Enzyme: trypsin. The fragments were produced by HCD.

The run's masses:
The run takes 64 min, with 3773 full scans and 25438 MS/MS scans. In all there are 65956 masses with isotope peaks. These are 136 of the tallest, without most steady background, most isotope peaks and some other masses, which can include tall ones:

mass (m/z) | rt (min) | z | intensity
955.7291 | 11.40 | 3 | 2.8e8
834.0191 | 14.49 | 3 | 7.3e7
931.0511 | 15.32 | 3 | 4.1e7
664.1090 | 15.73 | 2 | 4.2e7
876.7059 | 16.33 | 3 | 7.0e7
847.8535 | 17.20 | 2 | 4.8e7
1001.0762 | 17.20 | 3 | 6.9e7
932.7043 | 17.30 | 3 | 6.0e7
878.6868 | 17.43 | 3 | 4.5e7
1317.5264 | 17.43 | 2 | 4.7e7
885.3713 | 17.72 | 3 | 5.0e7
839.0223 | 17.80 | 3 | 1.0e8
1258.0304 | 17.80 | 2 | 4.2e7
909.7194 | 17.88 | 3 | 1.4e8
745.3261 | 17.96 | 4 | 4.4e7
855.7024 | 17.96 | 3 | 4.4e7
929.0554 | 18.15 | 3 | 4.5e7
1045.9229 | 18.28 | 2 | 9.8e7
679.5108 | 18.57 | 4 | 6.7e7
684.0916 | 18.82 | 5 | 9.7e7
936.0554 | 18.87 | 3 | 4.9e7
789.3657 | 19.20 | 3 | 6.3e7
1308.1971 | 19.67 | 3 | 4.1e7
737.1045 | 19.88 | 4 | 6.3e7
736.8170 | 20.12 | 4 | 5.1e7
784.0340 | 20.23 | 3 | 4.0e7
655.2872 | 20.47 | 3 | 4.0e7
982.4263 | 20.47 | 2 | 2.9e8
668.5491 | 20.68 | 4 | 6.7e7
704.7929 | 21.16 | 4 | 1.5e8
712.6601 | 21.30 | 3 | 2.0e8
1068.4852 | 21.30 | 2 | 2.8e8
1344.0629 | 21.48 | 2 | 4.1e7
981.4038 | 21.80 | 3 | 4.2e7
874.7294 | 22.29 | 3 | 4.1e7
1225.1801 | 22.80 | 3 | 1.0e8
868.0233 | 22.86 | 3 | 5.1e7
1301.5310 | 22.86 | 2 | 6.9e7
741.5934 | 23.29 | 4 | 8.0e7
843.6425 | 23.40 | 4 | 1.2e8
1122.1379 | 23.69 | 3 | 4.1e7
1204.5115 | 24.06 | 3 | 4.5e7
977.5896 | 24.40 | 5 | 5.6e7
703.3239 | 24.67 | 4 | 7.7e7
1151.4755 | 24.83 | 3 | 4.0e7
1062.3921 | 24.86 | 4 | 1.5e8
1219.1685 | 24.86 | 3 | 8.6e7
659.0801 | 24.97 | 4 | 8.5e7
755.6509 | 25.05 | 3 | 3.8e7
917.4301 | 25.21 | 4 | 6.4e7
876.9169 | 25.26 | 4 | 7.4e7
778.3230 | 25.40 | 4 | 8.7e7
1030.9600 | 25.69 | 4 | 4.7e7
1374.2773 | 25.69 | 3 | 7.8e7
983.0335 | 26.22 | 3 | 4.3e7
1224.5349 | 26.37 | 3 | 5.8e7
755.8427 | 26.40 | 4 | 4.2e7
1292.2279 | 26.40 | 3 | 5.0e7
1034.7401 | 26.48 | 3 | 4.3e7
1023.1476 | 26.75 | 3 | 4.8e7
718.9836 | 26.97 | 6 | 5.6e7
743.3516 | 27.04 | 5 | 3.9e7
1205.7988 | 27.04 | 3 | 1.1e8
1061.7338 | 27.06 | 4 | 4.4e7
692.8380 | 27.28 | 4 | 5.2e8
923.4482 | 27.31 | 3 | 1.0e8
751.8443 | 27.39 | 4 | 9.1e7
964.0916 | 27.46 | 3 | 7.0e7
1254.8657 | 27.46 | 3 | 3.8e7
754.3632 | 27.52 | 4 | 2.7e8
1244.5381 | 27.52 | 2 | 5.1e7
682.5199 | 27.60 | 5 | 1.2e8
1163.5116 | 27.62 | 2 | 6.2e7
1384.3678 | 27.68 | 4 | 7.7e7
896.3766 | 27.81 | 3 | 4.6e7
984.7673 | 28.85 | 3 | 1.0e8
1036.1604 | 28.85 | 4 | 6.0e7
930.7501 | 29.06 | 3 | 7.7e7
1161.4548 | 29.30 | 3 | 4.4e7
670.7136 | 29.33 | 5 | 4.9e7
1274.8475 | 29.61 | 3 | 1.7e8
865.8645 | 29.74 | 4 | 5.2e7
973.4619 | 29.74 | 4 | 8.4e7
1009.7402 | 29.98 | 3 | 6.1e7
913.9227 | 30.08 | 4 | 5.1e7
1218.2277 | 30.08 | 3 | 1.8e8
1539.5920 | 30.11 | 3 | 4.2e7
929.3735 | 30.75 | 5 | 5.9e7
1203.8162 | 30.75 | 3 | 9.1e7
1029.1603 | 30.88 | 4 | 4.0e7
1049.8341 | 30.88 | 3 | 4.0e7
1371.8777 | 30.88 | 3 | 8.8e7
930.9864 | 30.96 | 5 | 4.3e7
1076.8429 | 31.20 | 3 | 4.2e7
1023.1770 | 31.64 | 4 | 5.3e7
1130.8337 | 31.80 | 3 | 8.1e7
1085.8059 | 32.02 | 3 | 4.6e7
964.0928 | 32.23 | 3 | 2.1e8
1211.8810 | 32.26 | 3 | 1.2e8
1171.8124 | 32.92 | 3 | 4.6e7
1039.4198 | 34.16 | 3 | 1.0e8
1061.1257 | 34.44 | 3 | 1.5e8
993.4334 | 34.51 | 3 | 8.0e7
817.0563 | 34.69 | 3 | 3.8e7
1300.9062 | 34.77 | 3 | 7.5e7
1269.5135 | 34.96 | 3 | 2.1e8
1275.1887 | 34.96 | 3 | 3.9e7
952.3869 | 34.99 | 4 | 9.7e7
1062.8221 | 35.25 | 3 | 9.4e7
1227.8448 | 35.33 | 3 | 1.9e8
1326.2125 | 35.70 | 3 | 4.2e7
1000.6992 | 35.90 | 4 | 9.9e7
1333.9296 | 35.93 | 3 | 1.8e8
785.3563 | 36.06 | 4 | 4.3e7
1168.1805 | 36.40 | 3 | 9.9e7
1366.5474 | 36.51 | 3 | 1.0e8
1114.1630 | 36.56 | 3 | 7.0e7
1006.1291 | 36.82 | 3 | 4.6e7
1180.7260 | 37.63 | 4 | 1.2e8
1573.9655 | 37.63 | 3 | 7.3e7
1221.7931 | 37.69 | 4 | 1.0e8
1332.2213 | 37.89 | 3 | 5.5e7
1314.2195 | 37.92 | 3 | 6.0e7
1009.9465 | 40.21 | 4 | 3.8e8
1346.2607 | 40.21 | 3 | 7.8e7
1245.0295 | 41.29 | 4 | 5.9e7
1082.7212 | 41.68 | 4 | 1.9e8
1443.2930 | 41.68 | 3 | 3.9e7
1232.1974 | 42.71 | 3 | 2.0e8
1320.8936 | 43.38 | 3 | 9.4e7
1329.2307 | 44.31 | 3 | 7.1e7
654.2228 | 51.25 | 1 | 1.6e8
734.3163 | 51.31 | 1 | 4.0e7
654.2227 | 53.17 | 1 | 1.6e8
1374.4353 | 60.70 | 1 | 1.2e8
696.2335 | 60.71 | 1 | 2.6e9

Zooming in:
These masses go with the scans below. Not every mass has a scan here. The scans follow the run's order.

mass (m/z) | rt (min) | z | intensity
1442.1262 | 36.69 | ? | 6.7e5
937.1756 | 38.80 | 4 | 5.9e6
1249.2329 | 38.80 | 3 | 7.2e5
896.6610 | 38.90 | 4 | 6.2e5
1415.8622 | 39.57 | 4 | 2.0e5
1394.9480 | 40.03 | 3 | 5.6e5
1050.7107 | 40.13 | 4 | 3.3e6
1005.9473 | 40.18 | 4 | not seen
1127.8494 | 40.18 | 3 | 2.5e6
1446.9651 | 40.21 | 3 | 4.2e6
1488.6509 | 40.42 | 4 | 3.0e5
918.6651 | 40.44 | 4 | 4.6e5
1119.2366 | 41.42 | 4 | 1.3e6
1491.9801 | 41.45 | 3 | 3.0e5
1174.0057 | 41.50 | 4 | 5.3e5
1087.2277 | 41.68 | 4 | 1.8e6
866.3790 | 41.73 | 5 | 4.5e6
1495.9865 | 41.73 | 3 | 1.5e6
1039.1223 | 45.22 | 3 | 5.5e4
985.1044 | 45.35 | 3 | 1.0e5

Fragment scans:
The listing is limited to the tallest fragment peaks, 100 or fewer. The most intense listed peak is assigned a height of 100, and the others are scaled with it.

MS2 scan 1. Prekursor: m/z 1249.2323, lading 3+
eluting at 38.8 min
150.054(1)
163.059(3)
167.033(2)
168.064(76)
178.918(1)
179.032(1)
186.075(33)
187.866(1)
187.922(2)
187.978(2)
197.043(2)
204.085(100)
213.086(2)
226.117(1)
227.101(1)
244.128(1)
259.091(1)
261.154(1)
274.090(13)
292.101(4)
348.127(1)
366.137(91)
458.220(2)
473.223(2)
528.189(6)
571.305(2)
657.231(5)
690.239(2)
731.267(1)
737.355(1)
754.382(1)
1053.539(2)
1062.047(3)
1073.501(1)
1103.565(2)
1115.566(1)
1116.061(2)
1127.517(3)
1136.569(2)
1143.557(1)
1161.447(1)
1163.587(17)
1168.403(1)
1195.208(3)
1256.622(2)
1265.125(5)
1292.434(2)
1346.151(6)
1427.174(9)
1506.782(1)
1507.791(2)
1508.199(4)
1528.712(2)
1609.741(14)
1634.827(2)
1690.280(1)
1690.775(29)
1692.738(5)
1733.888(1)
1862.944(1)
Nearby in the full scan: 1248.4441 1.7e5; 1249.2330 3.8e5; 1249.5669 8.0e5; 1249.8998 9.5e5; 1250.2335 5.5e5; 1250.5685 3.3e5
Best candidate: VDKDLQSLEDILHQVENK with an N-glycan of about 1623 Da, composition not settled [90%]
Interpreted peaks:
HexNAc-2H2O oxonium	168.064
HexNAc-H2O oxonium	186.075
HexNAc oxonium	204.085
y2-NH3	244.128
y2	261.154
HexHexNAc oxonium	366.137
b4	458.220
Hex2HexNAc oxonium	528.189
b5	571.305
y6-NH3	737.355
y6	754.382
Y0 2+	1062.047
b10	1143.557
Y1 2+	1163.587
b11	1256.622
Y2 2+	1265.125
Y3 2+	1346.151
Y4 2+	1427.174
b13	1506.782
Y5 2+	1508.199
b14	1634.827
b15	1733.888
b16	1862.944

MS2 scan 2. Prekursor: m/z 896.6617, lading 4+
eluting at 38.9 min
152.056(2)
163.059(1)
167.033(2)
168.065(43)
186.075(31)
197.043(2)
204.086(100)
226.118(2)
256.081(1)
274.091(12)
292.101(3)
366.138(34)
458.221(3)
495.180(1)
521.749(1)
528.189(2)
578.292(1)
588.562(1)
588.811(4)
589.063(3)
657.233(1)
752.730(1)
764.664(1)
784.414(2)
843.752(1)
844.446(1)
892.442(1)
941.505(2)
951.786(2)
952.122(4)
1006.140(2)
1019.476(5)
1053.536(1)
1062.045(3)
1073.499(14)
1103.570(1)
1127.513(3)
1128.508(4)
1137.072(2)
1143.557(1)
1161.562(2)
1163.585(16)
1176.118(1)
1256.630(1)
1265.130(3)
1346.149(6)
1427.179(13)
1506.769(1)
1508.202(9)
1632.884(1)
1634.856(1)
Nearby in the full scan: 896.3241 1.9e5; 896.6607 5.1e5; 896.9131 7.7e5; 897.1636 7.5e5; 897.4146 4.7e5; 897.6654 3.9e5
Best candidate: VDKDLQSLEDILHQVENK with an N-glycan of about 1461 Da, composition not settled [90%]
Interpreted peaks:
HexNAc-2H2O oxonium	168.065
HexNAc-H2O oxonium	186.075
HexNAc oxonium	204.086
HexHexNAc oxonium	366.138
b4	458.221
Hex2HexNAc oxonium	528.189
Y2 3+	843.752
Y4 3+	951.786
Y4 3+ isotope	952.122
Y0 2+	1062.045
b10	1143.557
Y1 2+	1163.585
b11	1256.630
Y2 2+	1265.130
Y3 2+	1346.149
Y4 2+	1427.179
b13	1506.769
Y5 2+	1508.202

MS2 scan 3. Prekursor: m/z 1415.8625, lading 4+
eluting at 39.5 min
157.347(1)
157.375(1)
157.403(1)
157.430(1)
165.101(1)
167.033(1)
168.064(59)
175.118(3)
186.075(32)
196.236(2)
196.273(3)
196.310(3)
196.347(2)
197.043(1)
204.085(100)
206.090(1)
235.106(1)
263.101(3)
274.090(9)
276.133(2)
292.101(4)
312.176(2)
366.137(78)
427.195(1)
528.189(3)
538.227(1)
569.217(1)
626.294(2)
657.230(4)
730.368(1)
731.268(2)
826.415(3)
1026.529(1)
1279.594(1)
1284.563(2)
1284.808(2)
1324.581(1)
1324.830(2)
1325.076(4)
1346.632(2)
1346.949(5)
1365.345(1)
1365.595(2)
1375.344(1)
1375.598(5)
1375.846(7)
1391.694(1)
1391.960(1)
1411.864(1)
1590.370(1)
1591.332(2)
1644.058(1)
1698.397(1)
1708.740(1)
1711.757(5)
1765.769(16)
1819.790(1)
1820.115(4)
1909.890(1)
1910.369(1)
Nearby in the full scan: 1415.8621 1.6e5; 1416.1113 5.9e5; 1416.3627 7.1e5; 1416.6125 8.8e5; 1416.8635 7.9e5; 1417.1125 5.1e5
Best candidate: none found

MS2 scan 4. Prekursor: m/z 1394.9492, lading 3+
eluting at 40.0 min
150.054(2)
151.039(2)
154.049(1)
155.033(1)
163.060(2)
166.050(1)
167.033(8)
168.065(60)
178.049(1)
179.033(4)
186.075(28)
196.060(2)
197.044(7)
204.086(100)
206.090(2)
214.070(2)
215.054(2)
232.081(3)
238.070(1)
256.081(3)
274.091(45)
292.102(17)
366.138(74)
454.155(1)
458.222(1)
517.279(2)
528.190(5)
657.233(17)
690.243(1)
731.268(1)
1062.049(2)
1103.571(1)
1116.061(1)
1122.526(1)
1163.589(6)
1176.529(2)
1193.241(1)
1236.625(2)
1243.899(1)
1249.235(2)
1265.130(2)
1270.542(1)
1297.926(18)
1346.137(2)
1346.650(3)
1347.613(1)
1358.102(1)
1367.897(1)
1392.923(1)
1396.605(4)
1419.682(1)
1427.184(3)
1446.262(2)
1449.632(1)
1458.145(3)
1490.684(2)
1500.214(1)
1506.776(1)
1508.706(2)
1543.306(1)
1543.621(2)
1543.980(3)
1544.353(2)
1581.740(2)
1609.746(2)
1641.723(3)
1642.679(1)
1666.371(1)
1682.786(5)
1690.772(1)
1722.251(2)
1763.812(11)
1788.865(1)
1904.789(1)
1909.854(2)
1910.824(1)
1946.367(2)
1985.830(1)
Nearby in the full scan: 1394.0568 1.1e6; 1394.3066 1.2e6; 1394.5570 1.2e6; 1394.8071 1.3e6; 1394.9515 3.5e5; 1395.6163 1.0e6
Best candidate: unassigned

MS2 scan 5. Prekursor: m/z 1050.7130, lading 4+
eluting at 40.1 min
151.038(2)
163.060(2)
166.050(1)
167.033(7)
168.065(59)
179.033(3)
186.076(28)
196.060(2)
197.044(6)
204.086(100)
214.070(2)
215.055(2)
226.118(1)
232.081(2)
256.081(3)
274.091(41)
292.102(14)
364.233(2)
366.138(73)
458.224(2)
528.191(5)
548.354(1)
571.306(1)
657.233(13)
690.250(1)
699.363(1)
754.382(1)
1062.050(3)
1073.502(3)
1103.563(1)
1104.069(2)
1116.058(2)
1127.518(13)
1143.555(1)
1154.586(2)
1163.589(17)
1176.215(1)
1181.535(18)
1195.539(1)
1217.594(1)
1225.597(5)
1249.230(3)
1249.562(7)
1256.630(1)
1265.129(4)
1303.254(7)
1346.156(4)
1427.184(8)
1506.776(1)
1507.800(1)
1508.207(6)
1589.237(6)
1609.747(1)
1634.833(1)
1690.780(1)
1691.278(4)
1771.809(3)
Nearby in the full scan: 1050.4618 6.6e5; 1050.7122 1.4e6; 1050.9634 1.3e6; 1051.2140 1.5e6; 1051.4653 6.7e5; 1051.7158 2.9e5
Best candidate: VDKDLQSLEDILHQVEN(+2075.73)K selected as M+1 [90%]
Interpreted peaks:
HexNAc-2H2O oxonium	168.065
HexNAc-H2O oxonium	186.076
HexNAc oxonium	204.086
NeuAc-H2O oxonium	274.091
NeuAc oxonium	292.102
internal-ILH	364.233
HexHexNAc oxonium	366.138
b4	458.224
Hex2HexNAc oxonium	528.191
b5	571.306
HexHexNAcNeuAc oxonium	657.233
b6	699.363
y6	754.382
Y0 2+	1062.050
b10	1143.555
Y1 2+	1163.589
b11	1256.630
Y2 2+	1265.129
Y3 2+	1346.156
Y4 2+	1427.184
b13	1506.776
Y5 2+	1508.207
b14	1634.833

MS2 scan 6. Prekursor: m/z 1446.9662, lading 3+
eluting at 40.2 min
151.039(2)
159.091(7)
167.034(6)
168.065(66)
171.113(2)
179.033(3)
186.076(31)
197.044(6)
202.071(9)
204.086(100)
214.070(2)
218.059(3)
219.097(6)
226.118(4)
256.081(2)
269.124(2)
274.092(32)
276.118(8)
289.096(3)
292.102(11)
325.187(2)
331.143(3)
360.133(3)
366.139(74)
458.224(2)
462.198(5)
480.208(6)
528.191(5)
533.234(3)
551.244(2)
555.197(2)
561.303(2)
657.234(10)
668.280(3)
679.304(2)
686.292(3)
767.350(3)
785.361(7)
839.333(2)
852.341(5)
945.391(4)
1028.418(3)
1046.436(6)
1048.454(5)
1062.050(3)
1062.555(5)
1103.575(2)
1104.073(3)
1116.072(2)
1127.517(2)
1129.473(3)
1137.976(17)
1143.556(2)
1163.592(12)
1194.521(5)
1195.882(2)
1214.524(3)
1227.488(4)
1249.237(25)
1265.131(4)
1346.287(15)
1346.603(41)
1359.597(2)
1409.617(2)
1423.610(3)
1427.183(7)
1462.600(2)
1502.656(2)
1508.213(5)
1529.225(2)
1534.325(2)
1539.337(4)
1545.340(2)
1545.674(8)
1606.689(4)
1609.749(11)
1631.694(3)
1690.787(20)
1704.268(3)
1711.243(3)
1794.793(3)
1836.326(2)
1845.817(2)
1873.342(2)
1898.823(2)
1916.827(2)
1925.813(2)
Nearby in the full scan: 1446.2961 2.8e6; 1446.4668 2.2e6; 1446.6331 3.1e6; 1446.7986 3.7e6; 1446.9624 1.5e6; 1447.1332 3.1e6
Best candidate: no reliable match

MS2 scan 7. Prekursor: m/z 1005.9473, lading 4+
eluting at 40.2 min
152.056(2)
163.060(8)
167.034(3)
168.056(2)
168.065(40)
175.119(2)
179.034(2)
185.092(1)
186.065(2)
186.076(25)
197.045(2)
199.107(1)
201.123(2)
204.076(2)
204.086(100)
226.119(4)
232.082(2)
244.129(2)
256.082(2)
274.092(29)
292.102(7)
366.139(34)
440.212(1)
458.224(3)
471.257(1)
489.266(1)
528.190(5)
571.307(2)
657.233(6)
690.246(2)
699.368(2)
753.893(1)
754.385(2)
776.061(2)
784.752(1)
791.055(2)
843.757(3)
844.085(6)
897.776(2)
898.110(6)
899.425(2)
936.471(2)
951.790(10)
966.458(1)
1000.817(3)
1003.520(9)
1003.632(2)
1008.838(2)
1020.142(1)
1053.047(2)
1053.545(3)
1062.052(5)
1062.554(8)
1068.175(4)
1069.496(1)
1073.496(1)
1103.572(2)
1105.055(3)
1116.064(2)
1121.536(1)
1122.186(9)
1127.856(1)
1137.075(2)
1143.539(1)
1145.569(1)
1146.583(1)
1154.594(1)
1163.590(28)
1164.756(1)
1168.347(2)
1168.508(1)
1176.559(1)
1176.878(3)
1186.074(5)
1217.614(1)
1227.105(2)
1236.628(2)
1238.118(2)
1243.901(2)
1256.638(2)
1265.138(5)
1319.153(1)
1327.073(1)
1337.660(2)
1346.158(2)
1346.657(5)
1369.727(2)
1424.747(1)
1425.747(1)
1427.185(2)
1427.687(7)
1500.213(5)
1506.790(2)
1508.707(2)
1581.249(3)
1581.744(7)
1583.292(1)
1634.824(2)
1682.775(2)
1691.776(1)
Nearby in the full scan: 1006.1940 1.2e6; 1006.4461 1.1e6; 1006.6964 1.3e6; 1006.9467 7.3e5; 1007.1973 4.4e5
Best candidate: VDKDLQSLEDILHQVEN(+1897.68)K [90%]
Interpreted peaks:
HexNAc-2H2O oxonium	168.065
HexNAc-H2O oxonium	186.076
internal-SL	201.123
HexNAc oxonium	204.086
y2-NH3	244.129
NeuAc-H2O oxonium	274.092
NeuAc oxonium	292.102
HexHexNAc oxonium	366.139
b4-H2O	440.212
b4	458.224
y4-H2O	471.257
y4	489.266
Hex2HexNAc oxonium	528.190
b5	571.307
HexHexNAcNeuAc oxonium	657.233
b6	699.368
b13 2+	753.893
y6	754.385
Y1 3+	776.061
Y2 3+	843.757
Y2 3+ isotope	844.085
Y3 3+	897.776
Y3 3+ isotope	898.110
Y4 3+	951.790
y17-H2O 2+	1003.520
Y0 2+	1062.052
Y0 2+ isotope	1062.554
b10	1143.539
Y1 2+	1163.590
Y1+Fuc 2+	1236.628
b11	1256.638
Y2 2+	1265.138
Y3 2+	1346.158
Y3 2+ isotope	1346.657
b12	1369.727
y12	1424.747
y12 isotope	1425.747
Y4 2+	1427.185
Y4 2+ isotope	1427.687
b13	1506.790
b14	1634.824

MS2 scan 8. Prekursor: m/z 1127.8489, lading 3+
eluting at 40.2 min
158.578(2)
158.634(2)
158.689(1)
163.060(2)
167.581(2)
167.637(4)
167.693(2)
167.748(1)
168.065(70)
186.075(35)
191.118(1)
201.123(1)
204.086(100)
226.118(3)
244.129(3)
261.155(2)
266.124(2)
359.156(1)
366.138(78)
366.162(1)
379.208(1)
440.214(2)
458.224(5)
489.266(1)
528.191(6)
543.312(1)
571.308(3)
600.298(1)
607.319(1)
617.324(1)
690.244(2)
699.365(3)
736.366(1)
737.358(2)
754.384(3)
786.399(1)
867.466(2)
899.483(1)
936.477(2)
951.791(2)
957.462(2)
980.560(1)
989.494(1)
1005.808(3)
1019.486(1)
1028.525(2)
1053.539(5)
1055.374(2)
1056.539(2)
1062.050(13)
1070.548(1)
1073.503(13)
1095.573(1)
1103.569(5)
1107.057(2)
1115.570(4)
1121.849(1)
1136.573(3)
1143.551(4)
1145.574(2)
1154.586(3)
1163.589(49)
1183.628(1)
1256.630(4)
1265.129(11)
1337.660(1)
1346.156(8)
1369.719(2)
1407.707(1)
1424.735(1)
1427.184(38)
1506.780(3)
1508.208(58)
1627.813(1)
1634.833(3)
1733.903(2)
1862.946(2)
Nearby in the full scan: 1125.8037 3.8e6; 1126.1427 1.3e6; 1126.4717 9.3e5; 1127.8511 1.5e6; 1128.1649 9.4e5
Best candidate: VDKDLQSLEDILHQVEN(+1257.45)K selected as M+1 [90%]
Interpreted peaks:
HexNAc-2H2O oxonium	168.065
HexNAc-H2O oxonium	186.075
internal-SL	201.123
HexNAc oxonium	204.086
y2-NH3	244.129
y2	261.155
internal-HQ	266.124
internal-DKD	359.156
HexHexNAc oxonium	366.138
internal-LHQ	379.208
b4-H2O	440.214
b4	458.224
y4	489.266
Hex2HexNAc oxonium	528.191
a5	543.312
b5	571.308
y5-NH3	600.298
y5	617.324
b6	699.365
y6-H2O	736.366
y6-NH3	737.358
y6	754.384
b7	786.399
y7	867.466
b8	899.483
Y4 3+	951.791
Y5 3+	1005.808
b9	1028.525
Y0 2+	1062.050
y9	1095.573
b10	1143.551
Y1 2+	1163.589
b11	1256.630
Y2 2+	1265.129
Y3 2+	1346.156
b12	1369.719
y12-NH3	1407.707
y12	1424.735
Y4 2+	1427.184
b13	1506.780
Y5 2+	1508.208
b14	1634.833
b15	1733.903
b16	1862.946

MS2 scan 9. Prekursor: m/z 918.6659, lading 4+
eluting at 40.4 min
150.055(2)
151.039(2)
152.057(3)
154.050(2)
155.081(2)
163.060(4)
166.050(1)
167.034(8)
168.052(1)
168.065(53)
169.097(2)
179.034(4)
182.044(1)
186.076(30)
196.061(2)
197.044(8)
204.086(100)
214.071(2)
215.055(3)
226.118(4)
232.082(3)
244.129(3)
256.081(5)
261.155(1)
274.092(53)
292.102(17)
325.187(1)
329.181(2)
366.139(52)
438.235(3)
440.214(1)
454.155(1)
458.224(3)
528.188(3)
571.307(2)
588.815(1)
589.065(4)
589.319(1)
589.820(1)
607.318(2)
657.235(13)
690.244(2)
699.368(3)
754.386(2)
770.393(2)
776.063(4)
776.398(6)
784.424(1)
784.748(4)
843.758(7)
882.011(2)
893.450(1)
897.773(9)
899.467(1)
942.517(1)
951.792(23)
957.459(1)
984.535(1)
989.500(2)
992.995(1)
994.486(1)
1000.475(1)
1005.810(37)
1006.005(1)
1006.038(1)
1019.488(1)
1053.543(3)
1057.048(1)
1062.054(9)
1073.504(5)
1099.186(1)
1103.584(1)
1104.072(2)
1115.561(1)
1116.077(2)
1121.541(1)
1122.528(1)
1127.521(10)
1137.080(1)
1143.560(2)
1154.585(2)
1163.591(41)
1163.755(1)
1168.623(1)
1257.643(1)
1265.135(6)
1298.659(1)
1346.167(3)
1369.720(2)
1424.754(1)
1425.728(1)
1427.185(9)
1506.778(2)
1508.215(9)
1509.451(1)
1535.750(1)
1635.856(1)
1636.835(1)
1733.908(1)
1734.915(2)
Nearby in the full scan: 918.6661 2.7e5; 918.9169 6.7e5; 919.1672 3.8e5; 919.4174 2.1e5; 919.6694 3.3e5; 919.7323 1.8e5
Best candidate: VDKDLQSLEDILHQVEN(+1548.54)K [90%]
Interpreted peaks:
HexNAc-2H2O oxonium	168.065
HexNAc-H2O oxonium	186.076
HexNAc oxonium	204.086
y2-NH3	244.129
y2	261.155
NeuAc-H2O oxonium	274.092
NeuAc oxonium	292.102
b3-H2O	325.187
internal-LQS	329.181
HexHexNAc oxonium	366.139
b4-H2O	440.214
b4	458.224
Hex2HexNAc oxonium	528.188
b5	571.307
HexHexNAcNeuAc oxonium	657.235
b6	699.368
y6	754.386
Y1 3+	776.063
Y1 3+ isotope	776.398
Y2 3+	843.758
Y3 3+	897.773
Y4 3+	951.792
Y5 3+	1005.810
Y0 2+	1062.054
a10	1115.561
b10	1143.560
Y1 2+	1163.591
Y2 2+	1265.135
Y3 2+	1346.167
b12	1369.720
Y4 2+	1427.185
b13	1506.778
Y5 2+	1508.215
b15	1733.908
b15 isotope	1734.915

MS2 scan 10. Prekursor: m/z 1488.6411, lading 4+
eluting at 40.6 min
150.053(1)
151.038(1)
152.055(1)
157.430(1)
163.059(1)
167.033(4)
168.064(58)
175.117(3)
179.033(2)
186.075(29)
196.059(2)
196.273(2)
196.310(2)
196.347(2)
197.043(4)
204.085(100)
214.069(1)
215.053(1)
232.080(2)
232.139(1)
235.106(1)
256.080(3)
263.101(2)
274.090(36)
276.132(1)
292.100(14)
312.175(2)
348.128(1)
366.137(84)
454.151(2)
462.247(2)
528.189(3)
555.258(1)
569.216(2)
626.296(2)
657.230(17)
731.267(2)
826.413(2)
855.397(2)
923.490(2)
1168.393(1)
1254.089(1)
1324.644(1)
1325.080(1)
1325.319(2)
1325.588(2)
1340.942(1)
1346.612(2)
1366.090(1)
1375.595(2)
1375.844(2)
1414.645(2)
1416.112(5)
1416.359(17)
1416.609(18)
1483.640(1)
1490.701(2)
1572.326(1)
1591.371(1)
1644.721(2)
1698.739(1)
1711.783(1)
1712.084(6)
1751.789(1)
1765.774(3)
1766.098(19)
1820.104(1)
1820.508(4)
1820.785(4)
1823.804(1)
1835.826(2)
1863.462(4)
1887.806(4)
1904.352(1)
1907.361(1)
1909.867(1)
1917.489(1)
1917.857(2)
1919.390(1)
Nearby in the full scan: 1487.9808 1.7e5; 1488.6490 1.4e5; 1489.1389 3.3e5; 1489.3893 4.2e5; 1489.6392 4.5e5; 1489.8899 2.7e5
Best candidate: unidentified

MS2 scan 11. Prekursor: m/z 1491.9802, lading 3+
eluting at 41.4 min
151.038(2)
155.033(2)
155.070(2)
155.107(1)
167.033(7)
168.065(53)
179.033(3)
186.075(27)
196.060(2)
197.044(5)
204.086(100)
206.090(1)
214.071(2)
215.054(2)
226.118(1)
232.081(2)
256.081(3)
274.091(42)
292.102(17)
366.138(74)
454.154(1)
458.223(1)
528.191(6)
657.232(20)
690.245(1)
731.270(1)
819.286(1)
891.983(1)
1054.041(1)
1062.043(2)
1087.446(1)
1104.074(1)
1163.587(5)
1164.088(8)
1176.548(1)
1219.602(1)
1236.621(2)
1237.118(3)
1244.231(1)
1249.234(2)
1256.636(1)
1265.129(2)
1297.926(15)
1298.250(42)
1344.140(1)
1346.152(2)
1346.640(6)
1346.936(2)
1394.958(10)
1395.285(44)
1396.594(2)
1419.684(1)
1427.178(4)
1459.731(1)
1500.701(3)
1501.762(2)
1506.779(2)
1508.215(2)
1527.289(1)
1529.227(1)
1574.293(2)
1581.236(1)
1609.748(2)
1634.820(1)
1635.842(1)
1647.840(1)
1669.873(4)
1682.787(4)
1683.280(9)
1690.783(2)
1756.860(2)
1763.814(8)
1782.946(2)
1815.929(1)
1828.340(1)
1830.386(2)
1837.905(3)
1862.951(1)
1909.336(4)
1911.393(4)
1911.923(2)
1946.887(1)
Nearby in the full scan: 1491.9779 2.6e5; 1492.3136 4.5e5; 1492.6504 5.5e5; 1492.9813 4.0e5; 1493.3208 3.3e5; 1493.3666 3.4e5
Best candidate: VDKDLQSLEDILHQVEN(+2350.83)K [90%]
Interpreted peaks:
HexNAc-2H2O oxonium	168.065
HexNAc-H2O oxonium	186.075
HexNAc oxonium	204.086
NeuAc-H2O oxonium	274.091
NeuAc oxonium	292.102
HexHexNAc oxonium	366.138
b4	458.223
Hex2HexNAc oxonium	528.191
HexHexNAcNeuAc oxonium	657.232
Y0 2+	1062.043
Y1 2+	1163.587
Y1 2+ isotope	1164.088
Y1+Fuc 2+	1236.621
Y1+Fuc 2+ isotope	1237.118
b11	1256.636
Y2 2+	1265.129
Y3 2+	1346.152
Y4 2+	1427.178
b13	1506.779
Y5 2+	1508.215
b14	1634.820
b16	1862.951

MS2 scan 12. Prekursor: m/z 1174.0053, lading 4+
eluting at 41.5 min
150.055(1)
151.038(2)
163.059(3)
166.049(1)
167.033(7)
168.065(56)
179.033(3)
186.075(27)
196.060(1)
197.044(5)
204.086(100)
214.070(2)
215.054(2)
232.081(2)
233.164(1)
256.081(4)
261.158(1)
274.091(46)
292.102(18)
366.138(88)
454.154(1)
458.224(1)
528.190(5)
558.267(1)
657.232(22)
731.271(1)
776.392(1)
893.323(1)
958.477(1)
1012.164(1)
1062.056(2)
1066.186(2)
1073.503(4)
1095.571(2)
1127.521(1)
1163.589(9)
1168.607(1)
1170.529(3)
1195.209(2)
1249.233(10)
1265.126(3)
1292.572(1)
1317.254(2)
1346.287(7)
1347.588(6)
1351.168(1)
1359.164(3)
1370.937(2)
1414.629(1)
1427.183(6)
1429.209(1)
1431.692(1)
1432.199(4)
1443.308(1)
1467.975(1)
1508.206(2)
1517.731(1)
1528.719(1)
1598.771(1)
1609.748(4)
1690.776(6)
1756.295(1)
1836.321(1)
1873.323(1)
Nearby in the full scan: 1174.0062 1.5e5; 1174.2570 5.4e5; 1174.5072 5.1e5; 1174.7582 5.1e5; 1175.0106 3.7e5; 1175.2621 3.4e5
Best candidate: unknown

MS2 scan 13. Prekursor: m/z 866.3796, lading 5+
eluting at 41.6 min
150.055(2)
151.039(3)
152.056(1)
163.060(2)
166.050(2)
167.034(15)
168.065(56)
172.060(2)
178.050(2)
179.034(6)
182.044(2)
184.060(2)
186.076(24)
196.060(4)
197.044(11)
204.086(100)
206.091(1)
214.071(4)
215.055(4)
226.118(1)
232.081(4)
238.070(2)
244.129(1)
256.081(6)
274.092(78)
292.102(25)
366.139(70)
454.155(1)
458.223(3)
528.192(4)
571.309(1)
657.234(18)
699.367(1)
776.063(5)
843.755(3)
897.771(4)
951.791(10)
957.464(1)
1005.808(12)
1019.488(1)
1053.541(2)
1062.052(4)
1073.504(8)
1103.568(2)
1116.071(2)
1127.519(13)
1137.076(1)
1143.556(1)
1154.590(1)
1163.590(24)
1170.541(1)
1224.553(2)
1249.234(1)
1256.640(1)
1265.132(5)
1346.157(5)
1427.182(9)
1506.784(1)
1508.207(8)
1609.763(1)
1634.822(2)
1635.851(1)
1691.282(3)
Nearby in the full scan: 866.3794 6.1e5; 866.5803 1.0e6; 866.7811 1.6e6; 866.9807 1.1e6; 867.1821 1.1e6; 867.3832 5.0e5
Best candidate: VDKDLQSLEDILHQVEN(+2204.77)K [90%]
Interpreted peaks:
HexNAc-2H2O oxonium	168.065
HexNAc-H2O oxonium	186.076
HexNAc oxonium	204.086
y2-NH3	244.129
NeuAc-H2O oxonium	274.092
NeuAc oxonium	292.102
HexHexNAc oxonium	366.139
b4	458.223
Hex2HexNAc oxonium	528.192
b5	571.309
HexHexNAcNeuAc oxonium	657.234
b6	699.367
Y1 3+	776.063
Y2 3+	843.755
Y3 3+	897.771
Y4 3+	951.791
Y5 3+	1005.808
Y0 2+	1062.052
b10	1143.556
Y1 2+	1163.590
b11	1256.640
Y2 2+	1265.132
Y3 2+	1346.157
Y4 2+	1427.182
b13	1506.784
Y5 2+	1508.207
b14	1634.822

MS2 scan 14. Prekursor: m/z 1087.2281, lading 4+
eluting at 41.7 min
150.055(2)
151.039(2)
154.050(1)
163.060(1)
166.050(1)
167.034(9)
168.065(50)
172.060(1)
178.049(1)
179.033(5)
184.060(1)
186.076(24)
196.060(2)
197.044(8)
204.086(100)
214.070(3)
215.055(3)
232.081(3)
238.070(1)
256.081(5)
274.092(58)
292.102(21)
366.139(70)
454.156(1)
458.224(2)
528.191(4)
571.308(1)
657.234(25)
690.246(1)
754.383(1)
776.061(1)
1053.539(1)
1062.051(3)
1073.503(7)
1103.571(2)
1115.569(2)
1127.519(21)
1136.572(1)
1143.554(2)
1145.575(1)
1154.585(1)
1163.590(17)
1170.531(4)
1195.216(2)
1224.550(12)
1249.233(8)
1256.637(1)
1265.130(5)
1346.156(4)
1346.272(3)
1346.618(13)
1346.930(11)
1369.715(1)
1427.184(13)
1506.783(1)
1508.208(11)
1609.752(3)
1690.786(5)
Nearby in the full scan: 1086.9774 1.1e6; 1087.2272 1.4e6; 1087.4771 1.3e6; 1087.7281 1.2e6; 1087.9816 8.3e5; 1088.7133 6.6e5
Best candidate: VDKDLQSLEDILHQVENK carrying about 2223 Da of N-glycan of unsettled composition [90%]
Interpreted peaks:
HexNAc-2H2O oxonium	168.065
HexNAc-H2O oxonium	186.076
HexNAc oxonium	204.086
HexHexNAc oxonium	366.139
b4	458.224
Hex2HexNAc oxonium	528.191
b5	571.308
y6	754.383
Y1 3+	776.061
Y0 2+	1062.051
b10	1143.554
Y1 2+	1163.590
b11	1256.637
Y2 2+	1265.130
Y3 2+	1346.156
b12	1369.715
Y4 2+	1427.184
b13	1506.783
Y5 2+	1508.208

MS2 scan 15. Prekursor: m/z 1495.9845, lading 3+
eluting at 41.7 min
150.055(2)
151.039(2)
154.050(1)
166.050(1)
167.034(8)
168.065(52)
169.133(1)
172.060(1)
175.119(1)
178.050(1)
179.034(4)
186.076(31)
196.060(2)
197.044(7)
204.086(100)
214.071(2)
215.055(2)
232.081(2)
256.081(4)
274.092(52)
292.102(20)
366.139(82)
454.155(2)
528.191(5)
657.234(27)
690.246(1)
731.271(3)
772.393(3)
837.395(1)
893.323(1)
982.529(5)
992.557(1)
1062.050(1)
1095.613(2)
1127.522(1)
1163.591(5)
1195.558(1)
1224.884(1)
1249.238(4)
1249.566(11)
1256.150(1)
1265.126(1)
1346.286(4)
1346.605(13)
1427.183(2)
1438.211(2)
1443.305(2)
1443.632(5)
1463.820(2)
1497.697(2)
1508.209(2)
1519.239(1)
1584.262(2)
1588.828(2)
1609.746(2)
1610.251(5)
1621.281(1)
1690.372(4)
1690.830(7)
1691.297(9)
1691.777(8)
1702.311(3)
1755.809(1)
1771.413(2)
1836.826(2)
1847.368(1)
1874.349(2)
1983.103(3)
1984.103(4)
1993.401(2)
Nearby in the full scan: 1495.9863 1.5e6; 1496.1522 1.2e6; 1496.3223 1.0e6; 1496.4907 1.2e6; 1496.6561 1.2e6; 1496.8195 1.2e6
Best candidate: no confident match

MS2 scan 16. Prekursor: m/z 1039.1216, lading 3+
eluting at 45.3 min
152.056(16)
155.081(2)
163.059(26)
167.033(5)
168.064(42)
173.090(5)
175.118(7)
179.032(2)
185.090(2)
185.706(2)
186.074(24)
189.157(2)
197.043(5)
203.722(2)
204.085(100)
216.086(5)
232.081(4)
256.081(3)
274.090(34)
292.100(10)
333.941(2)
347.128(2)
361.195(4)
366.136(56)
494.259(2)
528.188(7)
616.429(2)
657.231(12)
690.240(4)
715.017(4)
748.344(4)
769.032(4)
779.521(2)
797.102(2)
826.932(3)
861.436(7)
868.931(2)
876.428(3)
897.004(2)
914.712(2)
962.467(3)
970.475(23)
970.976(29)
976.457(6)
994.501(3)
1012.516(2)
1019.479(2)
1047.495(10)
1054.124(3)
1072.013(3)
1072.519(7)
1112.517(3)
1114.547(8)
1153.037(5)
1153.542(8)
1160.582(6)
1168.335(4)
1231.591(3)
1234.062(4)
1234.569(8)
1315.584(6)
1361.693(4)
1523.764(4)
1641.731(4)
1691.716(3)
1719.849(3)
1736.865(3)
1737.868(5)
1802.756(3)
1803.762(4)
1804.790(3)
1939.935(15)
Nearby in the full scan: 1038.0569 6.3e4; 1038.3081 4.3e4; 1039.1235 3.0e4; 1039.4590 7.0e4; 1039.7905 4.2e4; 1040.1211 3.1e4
Best candidate: VNYSLLADIC(+57.02)NLWR with an N-glycan of about 1378 Da, composition not settled [90%]
Interpreted peaks:
HexNAc-2H2O oxonium	168.064
y1	175.118
HexNAc-H2O oxonium	186.074
HexNAc oxonium	204.085
y2	361.195
HexHexNAc oxonium	366.136
Hex2HexNAc oxonium	528.188
Y2 3+	715.017
y5	748.344
Y3 3+	769.032
y6	861.436
Y0 2+	868.931
Y1 2+	970.475
Y1 2+ isotope	970.976
y7	976.457
y8	1047.495
Y2 2+	1072.013
Y2 2+ isotope	1072.519
Y3 2+	1153.037
Y3 2+ isotope	1153.542
y9	1160.582
Y4 2+	1234.062
Y4 2+ isotope	1234.569
y12	1523.764
Y0	1736.865
Y0 isotope	1737.868
Y1	1939.935

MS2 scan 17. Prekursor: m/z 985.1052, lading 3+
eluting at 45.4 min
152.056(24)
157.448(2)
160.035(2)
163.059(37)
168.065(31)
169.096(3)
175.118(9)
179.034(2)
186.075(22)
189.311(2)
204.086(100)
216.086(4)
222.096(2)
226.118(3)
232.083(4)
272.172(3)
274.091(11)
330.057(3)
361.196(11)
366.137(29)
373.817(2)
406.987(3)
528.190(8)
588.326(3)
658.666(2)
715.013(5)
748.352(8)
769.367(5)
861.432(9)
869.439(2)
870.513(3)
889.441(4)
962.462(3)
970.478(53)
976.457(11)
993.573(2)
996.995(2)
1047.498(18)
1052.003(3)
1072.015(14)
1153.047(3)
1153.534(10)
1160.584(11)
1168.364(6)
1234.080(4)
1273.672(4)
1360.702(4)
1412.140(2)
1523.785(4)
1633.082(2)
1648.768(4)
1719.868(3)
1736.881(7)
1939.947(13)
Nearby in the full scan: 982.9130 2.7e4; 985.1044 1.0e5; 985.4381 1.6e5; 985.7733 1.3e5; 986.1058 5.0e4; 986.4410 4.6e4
Best candidate: VN(+1216.42)YSLLADIC(+57.02)NLWR [90%]
Interpreted peaks:
HexNAc-2H2O oxonium	168.065
y1	175.118
HexNAc-H2O oxonium	186.075
HexNAc oxonium	204.086
y2	361.196
HexHexNAc oxonium	366.137
Hex2HexNAc oxonium	528.190
y4	588.326
Y2 3+	715.013
y5	748.352
y6	861.432
Y1 2+	970.478
y7	976.457
y8	1047.498
Y2 2+	1072.015
Y3 2+	1153.047
y9	1160.584
Y4 2+	1234.080
y10	1273.672
y11	1360.702
y12	1523.785
Y0	1736.881
Y1	1939.947

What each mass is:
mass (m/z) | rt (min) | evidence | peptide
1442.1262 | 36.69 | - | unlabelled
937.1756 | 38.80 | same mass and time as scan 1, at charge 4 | VDKDLQSLEDILHQVENK carrying about 1623 Da of N-glycan of unsettled composition
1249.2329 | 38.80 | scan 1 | VDKDLQSLEDILHQVENK carrying about 1623 Da of N-glycan of unsettled composition
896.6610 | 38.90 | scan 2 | VDKDLQSLEDILHQVENK, glycosylated (about 1461 Da of glycan, composition uncertain)
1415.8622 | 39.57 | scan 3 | unlabelled
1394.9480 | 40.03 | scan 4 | unlabelled
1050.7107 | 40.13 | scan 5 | VDKDLQSLEDILHQVEN(+2075.73)K selected as M+1
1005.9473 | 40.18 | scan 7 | VDKDLQSLEDILHQVEN(+1897.68)K
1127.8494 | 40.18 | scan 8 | VDKDLQSLEDILHQVEN(+1257.45)K selected as M+1
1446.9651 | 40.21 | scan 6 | unlabelled
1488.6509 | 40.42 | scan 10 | unlabelled
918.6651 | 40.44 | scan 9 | VDKDLQSLEDILHQVEN(+1548.54)K
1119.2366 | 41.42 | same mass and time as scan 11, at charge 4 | VDKDLQSLEDILHQVEN(+2350.83)K
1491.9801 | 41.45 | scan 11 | VDKDLQSLEDILHQVEN(+2350.83)K
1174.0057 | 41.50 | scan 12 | unlabelled
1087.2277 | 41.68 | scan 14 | VDKDLQSLEDILHQVENK with an N-glycan of about 2223 Da, composition not settled
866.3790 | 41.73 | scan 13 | VDKDLQSLEDILHQVEN(+2204.77)K
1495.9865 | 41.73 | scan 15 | unlabelled
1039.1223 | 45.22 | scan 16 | VNYSLLADIC(+57.02)NLWR, glycosylated (about 1378 Da of glycan, composition uncertain)
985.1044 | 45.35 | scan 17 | VN(+1216.42)YSLLADIC(+57.02)NLWR